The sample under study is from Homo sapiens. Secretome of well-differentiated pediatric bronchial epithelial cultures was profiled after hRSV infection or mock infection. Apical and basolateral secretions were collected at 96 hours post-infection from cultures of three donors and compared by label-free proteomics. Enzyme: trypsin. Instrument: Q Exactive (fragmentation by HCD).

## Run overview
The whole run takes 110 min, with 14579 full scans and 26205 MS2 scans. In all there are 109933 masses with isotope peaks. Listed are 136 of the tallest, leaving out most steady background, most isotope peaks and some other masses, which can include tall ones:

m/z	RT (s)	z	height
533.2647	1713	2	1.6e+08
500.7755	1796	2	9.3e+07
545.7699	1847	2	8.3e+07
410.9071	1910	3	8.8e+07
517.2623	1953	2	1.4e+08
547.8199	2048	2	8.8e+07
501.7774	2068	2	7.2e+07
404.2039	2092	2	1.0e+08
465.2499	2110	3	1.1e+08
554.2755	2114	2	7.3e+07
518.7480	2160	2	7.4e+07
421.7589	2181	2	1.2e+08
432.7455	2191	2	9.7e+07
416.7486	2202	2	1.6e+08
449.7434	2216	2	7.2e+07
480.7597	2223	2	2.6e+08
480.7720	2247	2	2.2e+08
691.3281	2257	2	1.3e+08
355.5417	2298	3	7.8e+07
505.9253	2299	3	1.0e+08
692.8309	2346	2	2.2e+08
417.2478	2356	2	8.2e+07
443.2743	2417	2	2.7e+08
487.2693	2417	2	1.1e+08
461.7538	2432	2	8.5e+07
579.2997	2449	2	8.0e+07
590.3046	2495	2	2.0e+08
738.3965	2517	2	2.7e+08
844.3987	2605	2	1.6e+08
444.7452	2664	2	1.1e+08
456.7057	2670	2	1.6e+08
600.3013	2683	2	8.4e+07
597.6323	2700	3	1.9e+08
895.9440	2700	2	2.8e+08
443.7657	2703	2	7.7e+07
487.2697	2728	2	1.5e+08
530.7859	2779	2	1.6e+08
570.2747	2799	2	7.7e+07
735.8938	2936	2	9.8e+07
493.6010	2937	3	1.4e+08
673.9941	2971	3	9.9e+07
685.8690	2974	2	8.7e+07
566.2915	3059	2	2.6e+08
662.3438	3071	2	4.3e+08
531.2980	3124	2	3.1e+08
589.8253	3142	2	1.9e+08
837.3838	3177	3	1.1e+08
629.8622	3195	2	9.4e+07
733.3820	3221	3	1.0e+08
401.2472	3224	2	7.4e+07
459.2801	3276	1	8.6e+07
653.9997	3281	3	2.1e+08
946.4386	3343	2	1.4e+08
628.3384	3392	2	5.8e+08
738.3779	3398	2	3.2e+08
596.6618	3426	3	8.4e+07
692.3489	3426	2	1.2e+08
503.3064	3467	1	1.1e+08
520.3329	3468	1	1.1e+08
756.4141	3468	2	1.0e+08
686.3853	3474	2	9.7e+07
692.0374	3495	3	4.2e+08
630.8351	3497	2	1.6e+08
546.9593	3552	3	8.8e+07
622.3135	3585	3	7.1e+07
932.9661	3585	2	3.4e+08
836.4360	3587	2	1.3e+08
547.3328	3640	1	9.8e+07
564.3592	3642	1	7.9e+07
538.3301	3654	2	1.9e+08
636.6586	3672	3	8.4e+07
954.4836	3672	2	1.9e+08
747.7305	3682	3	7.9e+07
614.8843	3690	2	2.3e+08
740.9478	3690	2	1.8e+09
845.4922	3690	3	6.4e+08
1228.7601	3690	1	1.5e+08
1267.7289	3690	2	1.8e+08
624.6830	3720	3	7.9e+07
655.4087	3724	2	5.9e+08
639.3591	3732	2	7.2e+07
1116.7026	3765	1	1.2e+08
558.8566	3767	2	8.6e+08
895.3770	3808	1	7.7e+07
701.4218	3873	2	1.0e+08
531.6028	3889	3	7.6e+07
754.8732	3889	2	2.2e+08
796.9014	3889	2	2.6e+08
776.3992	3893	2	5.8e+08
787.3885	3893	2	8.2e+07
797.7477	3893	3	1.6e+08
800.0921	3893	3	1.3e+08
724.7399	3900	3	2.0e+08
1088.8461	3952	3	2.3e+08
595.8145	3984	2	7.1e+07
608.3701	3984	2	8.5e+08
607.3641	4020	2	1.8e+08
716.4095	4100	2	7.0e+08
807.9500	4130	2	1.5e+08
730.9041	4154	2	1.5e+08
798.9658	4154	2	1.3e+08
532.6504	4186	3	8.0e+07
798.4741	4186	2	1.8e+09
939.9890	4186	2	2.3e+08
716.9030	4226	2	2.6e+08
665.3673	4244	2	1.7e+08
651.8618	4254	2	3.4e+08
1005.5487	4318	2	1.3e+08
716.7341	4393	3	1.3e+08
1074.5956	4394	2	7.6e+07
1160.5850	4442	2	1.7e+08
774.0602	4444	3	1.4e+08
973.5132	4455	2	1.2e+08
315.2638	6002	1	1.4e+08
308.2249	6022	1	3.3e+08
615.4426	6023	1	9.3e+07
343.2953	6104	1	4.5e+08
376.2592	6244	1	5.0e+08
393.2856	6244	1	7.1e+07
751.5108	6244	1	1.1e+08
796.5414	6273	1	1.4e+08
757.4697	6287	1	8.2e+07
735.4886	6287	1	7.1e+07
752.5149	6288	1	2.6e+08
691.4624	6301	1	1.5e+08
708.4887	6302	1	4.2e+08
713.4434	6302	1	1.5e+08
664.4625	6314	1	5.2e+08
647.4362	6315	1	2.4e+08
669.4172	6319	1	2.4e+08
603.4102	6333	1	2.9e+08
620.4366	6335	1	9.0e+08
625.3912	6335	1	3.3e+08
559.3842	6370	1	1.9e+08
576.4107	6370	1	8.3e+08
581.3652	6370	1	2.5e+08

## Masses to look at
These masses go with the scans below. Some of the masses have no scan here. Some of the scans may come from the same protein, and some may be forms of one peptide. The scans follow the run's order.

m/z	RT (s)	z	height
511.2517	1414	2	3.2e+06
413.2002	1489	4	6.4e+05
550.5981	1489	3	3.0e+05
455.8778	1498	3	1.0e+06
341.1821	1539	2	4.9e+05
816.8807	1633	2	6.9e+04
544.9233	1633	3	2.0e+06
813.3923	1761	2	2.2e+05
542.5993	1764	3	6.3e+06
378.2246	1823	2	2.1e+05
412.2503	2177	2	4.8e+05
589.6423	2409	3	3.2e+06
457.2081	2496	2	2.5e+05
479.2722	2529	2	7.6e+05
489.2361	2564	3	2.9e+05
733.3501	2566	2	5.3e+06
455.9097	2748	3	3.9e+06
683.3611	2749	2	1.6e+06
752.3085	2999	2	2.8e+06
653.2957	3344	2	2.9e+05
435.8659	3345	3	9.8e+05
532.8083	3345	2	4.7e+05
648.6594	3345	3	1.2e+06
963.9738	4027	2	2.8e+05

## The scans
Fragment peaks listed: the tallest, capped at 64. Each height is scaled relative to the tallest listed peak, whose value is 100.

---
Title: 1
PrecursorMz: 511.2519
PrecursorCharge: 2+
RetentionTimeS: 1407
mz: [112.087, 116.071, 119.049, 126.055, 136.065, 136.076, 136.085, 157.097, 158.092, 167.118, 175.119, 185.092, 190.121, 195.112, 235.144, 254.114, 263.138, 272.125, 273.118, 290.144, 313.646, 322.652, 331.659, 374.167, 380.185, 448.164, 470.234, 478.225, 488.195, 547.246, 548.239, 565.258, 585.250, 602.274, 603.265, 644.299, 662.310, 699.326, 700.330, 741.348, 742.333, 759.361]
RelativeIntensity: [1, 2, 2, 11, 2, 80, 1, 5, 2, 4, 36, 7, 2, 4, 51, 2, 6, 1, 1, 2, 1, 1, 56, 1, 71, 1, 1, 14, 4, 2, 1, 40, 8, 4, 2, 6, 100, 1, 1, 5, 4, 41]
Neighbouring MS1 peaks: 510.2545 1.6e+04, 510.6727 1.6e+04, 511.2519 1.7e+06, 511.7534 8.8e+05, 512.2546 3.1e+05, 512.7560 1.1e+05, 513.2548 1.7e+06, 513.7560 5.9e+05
Labelled peaks: 175.119 (y1), 290.144 (y2), 478.225 (y4), 565.258 (y5), 662.310 (y6), 331.659 (y6++), 759.361 (y7), 380.185 (y7++), 263.138 (b2), 158.092 (y1-NH3), 273.118 (y2-NH3), 374.167 (y3-NH3), 547.246 (y5-H2O), 644.299 (y6-H2O), 322.652 (y6-H2O++), 741.348 (y7-H2O), 742.333 (y7-NH3), 235.144 (a2), 157.097 (int. PS-CO), 167.118 (int. PP-CO), 185.092 (int. PS), 195.112 (int. PP), 254.114 (int. PSS-H2O), 272.125 (int. PSS), 488.195 (int. PSSTD), 585.250 (int. PPSSTD), 112.087 (imm(R-NH3)), 136.076 (imm(Y))
Best match: YVPPSSTDR - 99%

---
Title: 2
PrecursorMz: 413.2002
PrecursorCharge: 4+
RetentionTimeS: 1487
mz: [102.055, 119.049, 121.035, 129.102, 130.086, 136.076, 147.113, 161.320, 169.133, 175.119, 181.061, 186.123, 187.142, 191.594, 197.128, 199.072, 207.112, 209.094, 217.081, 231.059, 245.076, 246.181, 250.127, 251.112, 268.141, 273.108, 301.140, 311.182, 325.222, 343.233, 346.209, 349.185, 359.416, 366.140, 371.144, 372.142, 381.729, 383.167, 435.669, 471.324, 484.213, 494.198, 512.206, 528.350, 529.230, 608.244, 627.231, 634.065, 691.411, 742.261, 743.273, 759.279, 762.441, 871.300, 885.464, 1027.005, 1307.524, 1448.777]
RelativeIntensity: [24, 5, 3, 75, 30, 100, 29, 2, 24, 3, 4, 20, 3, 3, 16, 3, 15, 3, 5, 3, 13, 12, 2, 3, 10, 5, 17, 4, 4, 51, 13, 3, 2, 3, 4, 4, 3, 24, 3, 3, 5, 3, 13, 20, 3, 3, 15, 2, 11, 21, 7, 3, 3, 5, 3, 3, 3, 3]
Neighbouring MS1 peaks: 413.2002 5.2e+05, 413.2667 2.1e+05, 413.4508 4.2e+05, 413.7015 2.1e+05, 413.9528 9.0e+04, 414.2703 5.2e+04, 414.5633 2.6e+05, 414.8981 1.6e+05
Labelled peaks: 147.113 (y1), 246.181 (y2), 343.233 (y3), 471.324 (y4), 528.350 (y5), 691.411 (y6), 346.209 (y6++), 762.441 (y7), 381.729 (y7++), 529.230 (b4), 759.279 (b6), 1307.524 (b11), 129.102 (y1-H2O), 130.086 (y1-NH3), 325.222 (y3-H2O), 268.141 (b2-NH3), 383.167 (b3-NH3), 191.594 (b3-H2O++), 512.206 (b4-NH3), 627.231 (b5-NH3), 742.261 (b6-NH3), 371.144 (b6-H2O++), 871.300 (b7-NH3), 435.669 (b7-H2O++), 169.133 (int. PV-CO), 186.123 (int. GK), 197.128 (int. PV), 217.081 (int. DE-CO), 231.059 (int. DD), 245.076 (int. DE), 349.185 (int. YGK), 102.055 (imm(E)), 136.076 (imm(Y))
Best match: QRDEDDEAYGKPVK - 99%

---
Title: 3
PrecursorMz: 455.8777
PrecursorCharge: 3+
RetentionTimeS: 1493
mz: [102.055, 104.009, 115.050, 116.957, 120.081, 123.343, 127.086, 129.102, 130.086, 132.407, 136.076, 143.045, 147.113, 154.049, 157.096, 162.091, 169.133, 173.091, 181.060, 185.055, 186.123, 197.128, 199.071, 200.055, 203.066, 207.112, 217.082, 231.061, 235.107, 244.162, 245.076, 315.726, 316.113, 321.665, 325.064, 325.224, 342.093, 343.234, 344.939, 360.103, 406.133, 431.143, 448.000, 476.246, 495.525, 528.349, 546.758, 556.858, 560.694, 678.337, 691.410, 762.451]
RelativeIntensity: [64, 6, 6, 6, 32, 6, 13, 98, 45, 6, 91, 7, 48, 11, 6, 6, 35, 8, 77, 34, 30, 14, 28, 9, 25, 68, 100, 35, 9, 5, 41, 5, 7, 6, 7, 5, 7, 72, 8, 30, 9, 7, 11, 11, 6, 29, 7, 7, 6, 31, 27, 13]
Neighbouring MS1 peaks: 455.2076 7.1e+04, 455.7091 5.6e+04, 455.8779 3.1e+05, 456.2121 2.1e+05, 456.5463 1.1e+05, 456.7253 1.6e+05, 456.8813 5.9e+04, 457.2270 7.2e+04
Compared with scan 2, this peptide measures about 284.16 Da lighter. The peaks in common include that scan's y1, y3, y5, y6 and y7. Shifted by that mass: scan 2's b4 to 245.076 (b2 here).
Labelled peaks: 147.113 (y1), 343.234 (y3), 528.349 (y5), 691.410 (y6), 762.451 (y7), 245.076 (b2), 360.103 (b3), 129.102 (y1-H2O), 130.086 (y1-NH3), 325.224 (y3-H2O), 342.093 (b3-H2O), 217.082 (a2), 316.113 (int. DEA), 431.143 (int. DDEA), 102.055 (imm(E)), 136.076 (imm(Y))
Best match: DEDDEAYGKPVK - 99%

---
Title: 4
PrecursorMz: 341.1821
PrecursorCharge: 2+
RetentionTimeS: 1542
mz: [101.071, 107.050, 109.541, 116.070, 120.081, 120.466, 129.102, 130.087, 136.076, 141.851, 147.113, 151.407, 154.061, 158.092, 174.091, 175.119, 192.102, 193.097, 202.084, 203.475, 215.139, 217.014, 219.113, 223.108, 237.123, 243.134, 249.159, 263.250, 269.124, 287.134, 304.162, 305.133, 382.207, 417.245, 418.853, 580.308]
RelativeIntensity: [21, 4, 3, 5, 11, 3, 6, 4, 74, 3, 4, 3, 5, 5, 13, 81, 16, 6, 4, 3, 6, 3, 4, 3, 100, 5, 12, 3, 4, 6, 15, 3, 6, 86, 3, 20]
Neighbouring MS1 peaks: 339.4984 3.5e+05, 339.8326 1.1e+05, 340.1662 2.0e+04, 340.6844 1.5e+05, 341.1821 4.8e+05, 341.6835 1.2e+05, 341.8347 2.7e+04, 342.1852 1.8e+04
Labelled peaks: no assignments
Best match: not identified

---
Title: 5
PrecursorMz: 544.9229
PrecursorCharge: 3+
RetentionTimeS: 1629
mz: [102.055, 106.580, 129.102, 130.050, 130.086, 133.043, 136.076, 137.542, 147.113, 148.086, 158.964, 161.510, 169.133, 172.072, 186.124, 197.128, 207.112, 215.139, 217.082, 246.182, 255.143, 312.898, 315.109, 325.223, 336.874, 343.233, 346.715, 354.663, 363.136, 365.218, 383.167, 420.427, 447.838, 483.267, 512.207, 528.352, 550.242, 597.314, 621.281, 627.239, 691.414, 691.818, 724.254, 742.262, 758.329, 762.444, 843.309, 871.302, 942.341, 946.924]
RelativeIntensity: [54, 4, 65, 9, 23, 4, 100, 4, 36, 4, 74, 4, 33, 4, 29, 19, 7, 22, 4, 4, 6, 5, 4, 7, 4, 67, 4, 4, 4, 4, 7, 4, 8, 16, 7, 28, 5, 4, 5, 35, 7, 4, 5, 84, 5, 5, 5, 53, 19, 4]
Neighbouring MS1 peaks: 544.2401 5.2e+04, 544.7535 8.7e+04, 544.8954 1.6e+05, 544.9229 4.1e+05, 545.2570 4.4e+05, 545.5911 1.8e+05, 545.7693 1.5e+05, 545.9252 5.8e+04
Compared with scan 2, the neutral mass is about 17.02 Da lighter. Shared peaks include that scan's y1, y2, y3, y5, y6 and y7. Moved by the same mass: scan 2's b4 to 512.207, b6 to 742.262.
Labelled peaks: 147.113 (y1), 246.182 (y2), 343.233 (y3), 528.352 (y5), 691.414 (y6), 762.444 (y7), 383.167 (b3), 512.207 (b4), 627.239 (b5), 742.262 (b6), 871.302 (b7), 942.341 (b8), 129.102 (y1-H2O), 130.086 (y1-NH3), 325.223 (y3-H2O), 724.254 (b6-H2O), 843.309 (a7), 169.133 (int. PV-CO), 186.124 (int. GK), 197.128 (int. PV), 102.055 (imm(E)), 136.076 (imm(Y))
Best match: (-17.03)-QRDEDDEAYGKPVK - 99%

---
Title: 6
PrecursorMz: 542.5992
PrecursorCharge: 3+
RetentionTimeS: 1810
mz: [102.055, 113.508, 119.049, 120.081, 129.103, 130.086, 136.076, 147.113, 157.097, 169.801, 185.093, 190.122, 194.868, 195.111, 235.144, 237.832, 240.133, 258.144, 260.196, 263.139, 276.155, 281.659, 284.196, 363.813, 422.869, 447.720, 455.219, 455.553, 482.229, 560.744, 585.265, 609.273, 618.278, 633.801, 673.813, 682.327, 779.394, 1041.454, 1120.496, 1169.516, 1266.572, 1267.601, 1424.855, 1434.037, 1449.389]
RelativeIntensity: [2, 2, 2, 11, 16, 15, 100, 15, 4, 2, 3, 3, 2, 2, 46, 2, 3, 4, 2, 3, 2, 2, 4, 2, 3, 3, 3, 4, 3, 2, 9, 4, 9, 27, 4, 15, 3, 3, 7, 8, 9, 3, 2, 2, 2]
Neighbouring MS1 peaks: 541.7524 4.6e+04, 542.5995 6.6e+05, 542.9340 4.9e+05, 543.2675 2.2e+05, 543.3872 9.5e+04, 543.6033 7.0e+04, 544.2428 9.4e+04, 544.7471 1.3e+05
Compared with scan 1, this peptide measures about 604.29 Da heavier. Shared peaks include scan 1's b2. Shifted by that mass, divided by the ion's charge: scan 1's y1 to 779.394 (y6 here), y6++ to 633.801 (y11++ here), y7++ to 682.327 (y12++ here).
Labelled peaks: 147.113 (y1), 276.155 (y2), 779.394 (y6), 447.720 (y7++), 585.265 (y10++), 633.801 (y11++), 422.869 (y11+++), 682.327 (y12++), 455.219 (y12+++), 263.139 (b2), 129.103 (y1-H2O), 130.086 (y1-NH3), 258.144 (y2-H2O), 673.813 (y12-NH3++), 235.144 (a2), 157.097 (int. PS-CO), 185.093 (int. PS), 195.111 (int. PP), 102.055 (imm(E)), 136.076 (imm(Y)), 455.553 (y12+++ isotope)
Best match: YVPPSSTDRSPYEK - 99%

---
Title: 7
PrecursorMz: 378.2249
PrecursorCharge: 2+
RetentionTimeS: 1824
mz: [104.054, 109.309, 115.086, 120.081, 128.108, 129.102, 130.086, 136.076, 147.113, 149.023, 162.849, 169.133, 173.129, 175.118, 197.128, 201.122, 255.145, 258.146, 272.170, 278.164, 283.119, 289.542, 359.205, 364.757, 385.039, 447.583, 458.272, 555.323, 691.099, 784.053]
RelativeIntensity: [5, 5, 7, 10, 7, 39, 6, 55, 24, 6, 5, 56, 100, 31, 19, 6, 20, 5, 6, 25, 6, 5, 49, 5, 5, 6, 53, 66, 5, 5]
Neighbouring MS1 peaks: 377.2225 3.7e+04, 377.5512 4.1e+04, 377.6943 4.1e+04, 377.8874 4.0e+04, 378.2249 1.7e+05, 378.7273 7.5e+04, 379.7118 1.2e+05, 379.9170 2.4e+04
Labelled peaks: 175.118 (y1), 272.170 (y2), 359.205 (y3), 458.272 (y4), 555.323 (y5), 278.164 (y5++), 201.122 (b2), 255.145 (y2-NH3), 173.129 (a2), 169.133 (int. PV-CO), 197.128 (int. PV)
Best match: SLPVSPR - 99%

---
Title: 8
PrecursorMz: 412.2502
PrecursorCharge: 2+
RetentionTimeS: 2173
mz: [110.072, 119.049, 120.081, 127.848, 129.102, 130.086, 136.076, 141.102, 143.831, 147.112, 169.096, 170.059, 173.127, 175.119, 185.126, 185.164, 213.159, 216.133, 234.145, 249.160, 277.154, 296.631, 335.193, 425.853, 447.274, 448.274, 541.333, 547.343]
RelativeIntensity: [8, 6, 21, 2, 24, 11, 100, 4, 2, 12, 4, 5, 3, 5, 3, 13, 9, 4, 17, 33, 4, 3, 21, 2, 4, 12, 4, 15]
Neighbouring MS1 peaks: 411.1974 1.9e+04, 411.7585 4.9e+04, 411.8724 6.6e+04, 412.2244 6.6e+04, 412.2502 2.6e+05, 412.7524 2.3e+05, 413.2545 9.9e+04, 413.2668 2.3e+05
Labelled peaks: 147.112 (y1), 234.145 (y2), 335.193 (y3), 448.274 (y4), 547.343 (y5), 277.154 (b2), 129.102 (y1-H2O), 130.086 (y1-NH3), 216.133 (y2-H2O), 249.160 (a2), 185.164 (int. IV-CO), 213.159 (int. IV), 136.076 (imm(Y))
Best match: YIVLTSK - 99%

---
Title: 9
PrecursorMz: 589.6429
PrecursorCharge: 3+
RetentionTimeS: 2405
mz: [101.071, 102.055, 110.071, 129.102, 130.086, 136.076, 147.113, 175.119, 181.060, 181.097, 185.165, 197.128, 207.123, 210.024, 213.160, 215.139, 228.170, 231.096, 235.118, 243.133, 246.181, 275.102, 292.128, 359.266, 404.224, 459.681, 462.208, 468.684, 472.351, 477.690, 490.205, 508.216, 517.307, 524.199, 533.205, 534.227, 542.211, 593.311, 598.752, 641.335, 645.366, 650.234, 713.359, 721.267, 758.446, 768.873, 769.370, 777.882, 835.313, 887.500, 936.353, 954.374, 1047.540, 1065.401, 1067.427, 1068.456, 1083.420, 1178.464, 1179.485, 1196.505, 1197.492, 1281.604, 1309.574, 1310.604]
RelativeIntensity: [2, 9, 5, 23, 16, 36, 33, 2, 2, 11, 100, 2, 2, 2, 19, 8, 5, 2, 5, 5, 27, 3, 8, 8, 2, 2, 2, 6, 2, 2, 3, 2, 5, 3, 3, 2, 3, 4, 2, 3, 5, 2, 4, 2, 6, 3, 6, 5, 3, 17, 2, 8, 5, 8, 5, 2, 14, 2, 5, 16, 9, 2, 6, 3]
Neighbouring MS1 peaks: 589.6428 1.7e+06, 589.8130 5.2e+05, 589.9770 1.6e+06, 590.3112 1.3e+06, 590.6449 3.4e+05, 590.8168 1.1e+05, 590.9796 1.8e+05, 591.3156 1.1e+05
Labelled peaks: 147.113 (y1), 246.181 (y2), 359.266 (y3), 472.351 (y4), 641.335 (y11++), 713.359 (y13++), 777.882 (y14++), 213.160 (b2), 129.102 (y1-H2O), 130.086 (y1-NH3), 228.170 (y2-H2O), 768.873 (y14-H2O++), 769.370 (y14-NH3++), 185.165 (a2), 207.123 (int. PH-CO), 215.139 (int. IE-CO), 231.096 (int. TE), 235.118 (int. PH), 243.133 (int. IE), 102.055 (imm(E)), 110.071 (imm(H))
Best match: VIESGPHC(+57.02)ANTEIIVK - 99%

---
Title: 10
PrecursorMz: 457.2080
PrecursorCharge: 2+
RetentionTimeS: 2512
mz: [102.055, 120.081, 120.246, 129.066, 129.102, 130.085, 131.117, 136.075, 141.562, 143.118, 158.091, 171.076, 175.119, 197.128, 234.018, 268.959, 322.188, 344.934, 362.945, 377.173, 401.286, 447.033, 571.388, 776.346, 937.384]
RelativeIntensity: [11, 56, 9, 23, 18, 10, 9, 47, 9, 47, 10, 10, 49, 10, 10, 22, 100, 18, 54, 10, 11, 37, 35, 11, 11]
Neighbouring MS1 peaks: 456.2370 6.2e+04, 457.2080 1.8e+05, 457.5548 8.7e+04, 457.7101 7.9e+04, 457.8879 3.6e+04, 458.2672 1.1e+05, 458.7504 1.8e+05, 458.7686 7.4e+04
Labelled peaks: no assignments
Best match: no confident match

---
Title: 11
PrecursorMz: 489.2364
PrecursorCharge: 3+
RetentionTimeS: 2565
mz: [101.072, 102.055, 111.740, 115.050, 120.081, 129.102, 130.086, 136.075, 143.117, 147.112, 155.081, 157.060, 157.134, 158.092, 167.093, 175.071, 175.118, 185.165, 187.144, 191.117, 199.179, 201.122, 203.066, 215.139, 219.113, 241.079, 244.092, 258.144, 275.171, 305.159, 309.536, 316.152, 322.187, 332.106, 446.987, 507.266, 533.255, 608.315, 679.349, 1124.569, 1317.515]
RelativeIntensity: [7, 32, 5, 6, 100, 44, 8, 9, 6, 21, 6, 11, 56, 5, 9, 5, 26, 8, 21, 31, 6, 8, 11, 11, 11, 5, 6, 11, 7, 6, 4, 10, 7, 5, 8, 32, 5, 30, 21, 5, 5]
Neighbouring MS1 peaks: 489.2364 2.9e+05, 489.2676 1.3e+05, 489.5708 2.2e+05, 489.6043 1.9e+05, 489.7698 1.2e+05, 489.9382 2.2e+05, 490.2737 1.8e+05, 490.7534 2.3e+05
Labelled peaks: 175.118 (y1), 322.187 (y2), 507.266 (y4), 608.315 (y5), 679.349 (y6), 203.066 (b2), 316.152 (b3), 158.092 (y1-NH3), 305.159 (y2-NH3), 175.071 (a2), 101.072 (imm(Q)), 102.055 (imm(E)), 120.081 (imm(F))
Best match: SDLVNEEATGQFR - 99%

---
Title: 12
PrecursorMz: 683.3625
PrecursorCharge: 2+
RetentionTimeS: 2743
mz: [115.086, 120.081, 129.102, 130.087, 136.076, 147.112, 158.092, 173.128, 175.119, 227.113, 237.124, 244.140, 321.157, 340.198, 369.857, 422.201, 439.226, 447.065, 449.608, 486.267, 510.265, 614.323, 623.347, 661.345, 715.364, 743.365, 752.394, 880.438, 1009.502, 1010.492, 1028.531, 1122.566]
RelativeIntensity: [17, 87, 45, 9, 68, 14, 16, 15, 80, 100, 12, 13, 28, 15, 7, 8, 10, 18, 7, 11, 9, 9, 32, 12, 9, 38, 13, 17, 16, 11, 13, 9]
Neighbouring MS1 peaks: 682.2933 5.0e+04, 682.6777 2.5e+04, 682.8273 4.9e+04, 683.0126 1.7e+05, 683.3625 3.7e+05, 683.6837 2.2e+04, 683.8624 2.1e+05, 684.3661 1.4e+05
Labelled peaks: 175.119 (y1), 439.226 (y3), 510.265 (y4), 623.347 (y5), 752.394 (y6), 880.438 (y7), 1009.502 (y8), 1122.566 (y9), 244.140 (b2), 486.267 (b4), 614.323 (b5), 743.365 (b6), 1028.531 (b9), 158.092 (y1-NH3), 321.157 (y2-NH3), 422.201 (y3-NH3), 227.113 (b2-NH3), 340.198 (b3-NH3), 136.076 (imm(Y))
Best match: SRLEQEIATYR - 99%

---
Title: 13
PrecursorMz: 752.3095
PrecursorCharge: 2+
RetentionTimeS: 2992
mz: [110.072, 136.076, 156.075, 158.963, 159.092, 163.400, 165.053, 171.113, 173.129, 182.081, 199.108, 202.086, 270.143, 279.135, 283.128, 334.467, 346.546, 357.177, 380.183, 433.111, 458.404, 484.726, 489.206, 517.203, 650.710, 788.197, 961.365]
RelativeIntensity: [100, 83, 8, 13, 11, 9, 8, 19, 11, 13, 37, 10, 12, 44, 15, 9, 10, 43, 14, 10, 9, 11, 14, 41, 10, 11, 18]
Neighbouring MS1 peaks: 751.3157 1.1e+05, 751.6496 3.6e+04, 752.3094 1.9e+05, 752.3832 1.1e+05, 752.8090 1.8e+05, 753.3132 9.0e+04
Labelled peaks: 182.081 (y1), 283.128 (y2), 380.183 (y3), 517.203 (b4), 961.365 (b8), 489.206 (a4), 171.113 (int. PT-CO), 199.108 (int. PT), 110.072 (imm(H)), 136.076 (imm(Y))
Best match: DTYHPMSEYPTY - 90%

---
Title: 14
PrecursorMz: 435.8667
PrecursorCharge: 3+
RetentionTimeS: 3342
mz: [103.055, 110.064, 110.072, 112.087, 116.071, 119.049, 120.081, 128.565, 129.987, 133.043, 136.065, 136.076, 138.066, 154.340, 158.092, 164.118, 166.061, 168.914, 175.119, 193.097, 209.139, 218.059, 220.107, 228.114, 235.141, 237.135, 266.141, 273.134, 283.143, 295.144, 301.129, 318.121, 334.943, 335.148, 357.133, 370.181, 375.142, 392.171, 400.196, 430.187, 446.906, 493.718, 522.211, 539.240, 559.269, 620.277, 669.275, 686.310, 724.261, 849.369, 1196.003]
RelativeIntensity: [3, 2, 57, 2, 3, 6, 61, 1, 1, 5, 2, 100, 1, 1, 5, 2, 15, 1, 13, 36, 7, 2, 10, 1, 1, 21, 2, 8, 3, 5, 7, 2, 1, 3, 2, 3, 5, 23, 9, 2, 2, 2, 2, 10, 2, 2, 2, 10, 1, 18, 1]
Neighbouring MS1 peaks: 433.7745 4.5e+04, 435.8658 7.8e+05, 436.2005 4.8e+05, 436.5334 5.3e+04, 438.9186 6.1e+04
Labelled peaks: 175.119 (y1), 335.148 (y2), 392.171 (y3), 539.240 (y4), 686.310 (y5), 849.369 (y6), 493.718 (y7++), 620.277 (b5), 158.092 (y1-NH3), 318.121 (y2-NH3), 375.142 (y3-NH3), 522.211 (y4-NH3), 669.275 (y5-NH3), 220.107 (b4-H2O++), 193.097 (a2), 430.187 (precursor-NH3+++), 209.139 (int. VH-CO), 218.059 (int. GC(+57.02)), 237.135 (int. VH), 273.134 (int. HY-CO), 295.144 (int. FF), 301.129 (int. HY), 400.196 (int. YVH), 110.072 (imm(H)), 112.087 (imm(R-NH3)), 120.081 (imm(F)), 133.043 (imm(C(cam))), 136.076 (imm(Y))
Best match: GYVHYFFGC(+57.02)R - 99%

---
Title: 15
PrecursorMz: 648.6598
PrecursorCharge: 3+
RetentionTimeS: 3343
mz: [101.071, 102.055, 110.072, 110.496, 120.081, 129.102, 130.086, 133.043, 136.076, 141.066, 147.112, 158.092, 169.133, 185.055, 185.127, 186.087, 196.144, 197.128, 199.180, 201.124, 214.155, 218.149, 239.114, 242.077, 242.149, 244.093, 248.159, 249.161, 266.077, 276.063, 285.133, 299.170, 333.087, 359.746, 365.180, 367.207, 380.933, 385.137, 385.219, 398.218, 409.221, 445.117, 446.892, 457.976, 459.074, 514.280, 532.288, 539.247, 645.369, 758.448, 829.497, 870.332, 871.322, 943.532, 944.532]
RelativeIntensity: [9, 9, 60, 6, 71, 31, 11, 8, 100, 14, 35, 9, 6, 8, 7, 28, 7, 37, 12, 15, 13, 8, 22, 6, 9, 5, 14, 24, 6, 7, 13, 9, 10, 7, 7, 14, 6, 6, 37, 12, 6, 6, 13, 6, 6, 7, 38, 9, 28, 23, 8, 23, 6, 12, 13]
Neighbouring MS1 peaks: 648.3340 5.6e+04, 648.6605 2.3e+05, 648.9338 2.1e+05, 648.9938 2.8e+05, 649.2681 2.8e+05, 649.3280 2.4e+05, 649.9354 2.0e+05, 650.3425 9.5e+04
Labelled peaks: 147.112 (y1), 248.159 (y2), 385.219 (y3), 532.288 (y4), 645.369 (y5), 758.448 (y6), 829.497 (y7), 943.532 (y8), 242.149 (b2), 129.102 (y1-H2O), 130.086 (y1-NH3), 367.207 (y3-H2O), 514.280 (y4-H2O), 409.221 (b4-H2O), 539.247 (b5-NH3), 870.332 (b8-H2O), 871.322 (b8-NH3), 101.071 (a1), 214.155 (a2), 158.092 (int. AN-CO), 185.127 (int. LA), 186.087 (int. AN), 239.114 (int. HT), 244.093 (int. NE), 276.063 (int. C(+57.02)D), 285.133 (int. FH), 299.170 (int. LAN), 333.087 (int. GC(+57.02)D), 398.218 (int. IFH), 102.055 (imm(E)), 110.072 (imm(H)), 120.081 (imm(F)), 133.043 (imm(C(cam))), 944.532 (y8 isotope)
Best match: QLANEGC(+57.02)DINAIIFHTK - 99%

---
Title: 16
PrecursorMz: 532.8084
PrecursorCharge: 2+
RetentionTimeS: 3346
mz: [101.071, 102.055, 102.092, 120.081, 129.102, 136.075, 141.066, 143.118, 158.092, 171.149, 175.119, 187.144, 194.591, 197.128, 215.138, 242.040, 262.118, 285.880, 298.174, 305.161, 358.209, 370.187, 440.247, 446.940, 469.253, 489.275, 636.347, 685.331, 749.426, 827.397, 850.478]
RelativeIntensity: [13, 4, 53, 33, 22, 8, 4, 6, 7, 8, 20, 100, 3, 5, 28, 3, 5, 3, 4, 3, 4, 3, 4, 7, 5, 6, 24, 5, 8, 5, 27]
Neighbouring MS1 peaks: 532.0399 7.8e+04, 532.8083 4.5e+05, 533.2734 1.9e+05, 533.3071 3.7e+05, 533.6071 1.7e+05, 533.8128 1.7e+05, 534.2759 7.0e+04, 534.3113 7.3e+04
Labelled peaks: 175.119 (y1), 489.275 (y4), 636.347 (y5), 749.426 (y6), 850.478 (y7), 215.138 (b2), 158.092 (y1-NH3), 358.209 (y3-NH3), 197.128 (b2-H2O), 298.174 (b3-H2O), 187.144 (a2), 262.118 (int. FN), 120.081 (imm(F))
Best match: TLTLFNVTR - 99%

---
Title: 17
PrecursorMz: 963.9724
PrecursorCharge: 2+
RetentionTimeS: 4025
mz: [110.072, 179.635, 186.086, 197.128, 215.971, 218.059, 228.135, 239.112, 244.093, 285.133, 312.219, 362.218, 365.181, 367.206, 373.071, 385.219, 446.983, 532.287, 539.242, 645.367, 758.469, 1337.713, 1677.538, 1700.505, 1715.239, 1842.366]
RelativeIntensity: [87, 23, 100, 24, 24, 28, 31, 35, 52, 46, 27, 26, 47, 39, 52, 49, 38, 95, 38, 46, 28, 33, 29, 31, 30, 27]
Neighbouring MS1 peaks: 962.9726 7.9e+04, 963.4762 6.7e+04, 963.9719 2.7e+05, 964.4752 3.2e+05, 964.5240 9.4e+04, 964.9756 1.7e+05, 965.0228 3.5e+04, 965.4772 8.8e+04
Compared with scan 15, this peptide measures about 17.03 Da lighter. Recurring here: scan 15's y3, y4 and y5.
Labelled peaks: 385.219 (y3), 532.287 (y4), 645.367 (y5), 758.469 (y6), 539.242 (b5), 367.206 (y3-H2O), 197.128 (a2), 110.072 (imm(H))
Best match: (-17.03)-QLANEGC(+57.02)DINAIIFHTK - 90%

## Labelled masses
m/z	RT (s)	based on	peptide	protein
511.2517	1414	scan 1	YVPPSSTDR	MUC1
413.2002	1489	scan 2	QRDEDDEAYGKPVK	SLC44A4
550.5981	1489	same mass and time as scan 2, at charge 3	QRDEDDEAYGKPVK	SLC44A4
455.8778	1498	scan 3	DEDDEAYGKPVK	SLC44A4
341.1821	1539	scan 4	not assigned	-
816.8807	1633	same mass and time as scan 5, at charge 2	(-17.03)-QRDEDDEAYGKPVK	SLC44A4
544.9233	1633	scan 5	(-17.03)-QRDEDDEAYGKPVK	SLC44A4
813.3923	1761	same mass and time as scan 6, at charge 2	YVPPSSTDRSPYEK	MUC1
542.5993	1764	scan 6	YVPPSSTDRSPYEK	MUC1
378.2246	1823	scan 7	SLPVSPR	CEACAM5 (or a close relative)
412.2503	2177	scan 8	YIVLTSK	FUCA2
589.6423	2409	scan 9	VIESGPHC(+57.02)ANTEIIVK	CXCL8
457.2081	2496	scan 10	not assigned	-
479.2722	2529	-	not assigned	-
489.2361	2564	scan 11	SDLVNEEATGQFR	CEACAM5
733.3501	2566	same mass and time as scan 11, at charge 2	SDLVNEEATGQFR	CEACAM5
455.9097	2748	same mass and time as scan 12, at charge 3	SRLEQEIATYR	KRT19 (or a close relative)
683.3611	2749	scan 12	SRLEQEIATYR	KRT19 (or a close relative)
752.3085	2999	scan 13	DTYHPMSEYPTY	MUC1
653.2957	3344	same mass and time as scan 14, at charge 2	GYVHYFFGC(+57.02)R	QSOX1
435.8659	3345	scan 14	GYVHYFFGC(+57.02)R	QSOX1
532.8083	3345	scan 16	TLTLFNVTR	CEACAM5
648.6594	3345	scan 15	QLANEGC(+57.02)DINAIIFHTK	CCL20
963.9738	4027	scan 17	(-17.03)-QLANEGC(+57.02)DINAIIFHTK	CCL20

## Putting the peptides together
- Scans 1, 6 and 13: 3 peptides of Mucin-1 (MUC1, P15941). These scans cover residues 1201-1212 and 1218-1231 of its 1255 residues.
- Scans 2, 3 and 5: 2 peptides of Choline transporter-like protein 4 (SLC44A4, Q53GD3). These scans cover residues 5-18 of its 710 residues.
- Scans 7, 11 and 16: 3 peptides of Cell adhesion molecule CEACAM5 (CEACAM5, P06731). These scans cover residues 127-139, 184-190 and 199-207 of its 702 residues. 1 of the peptides could also come from a close relative.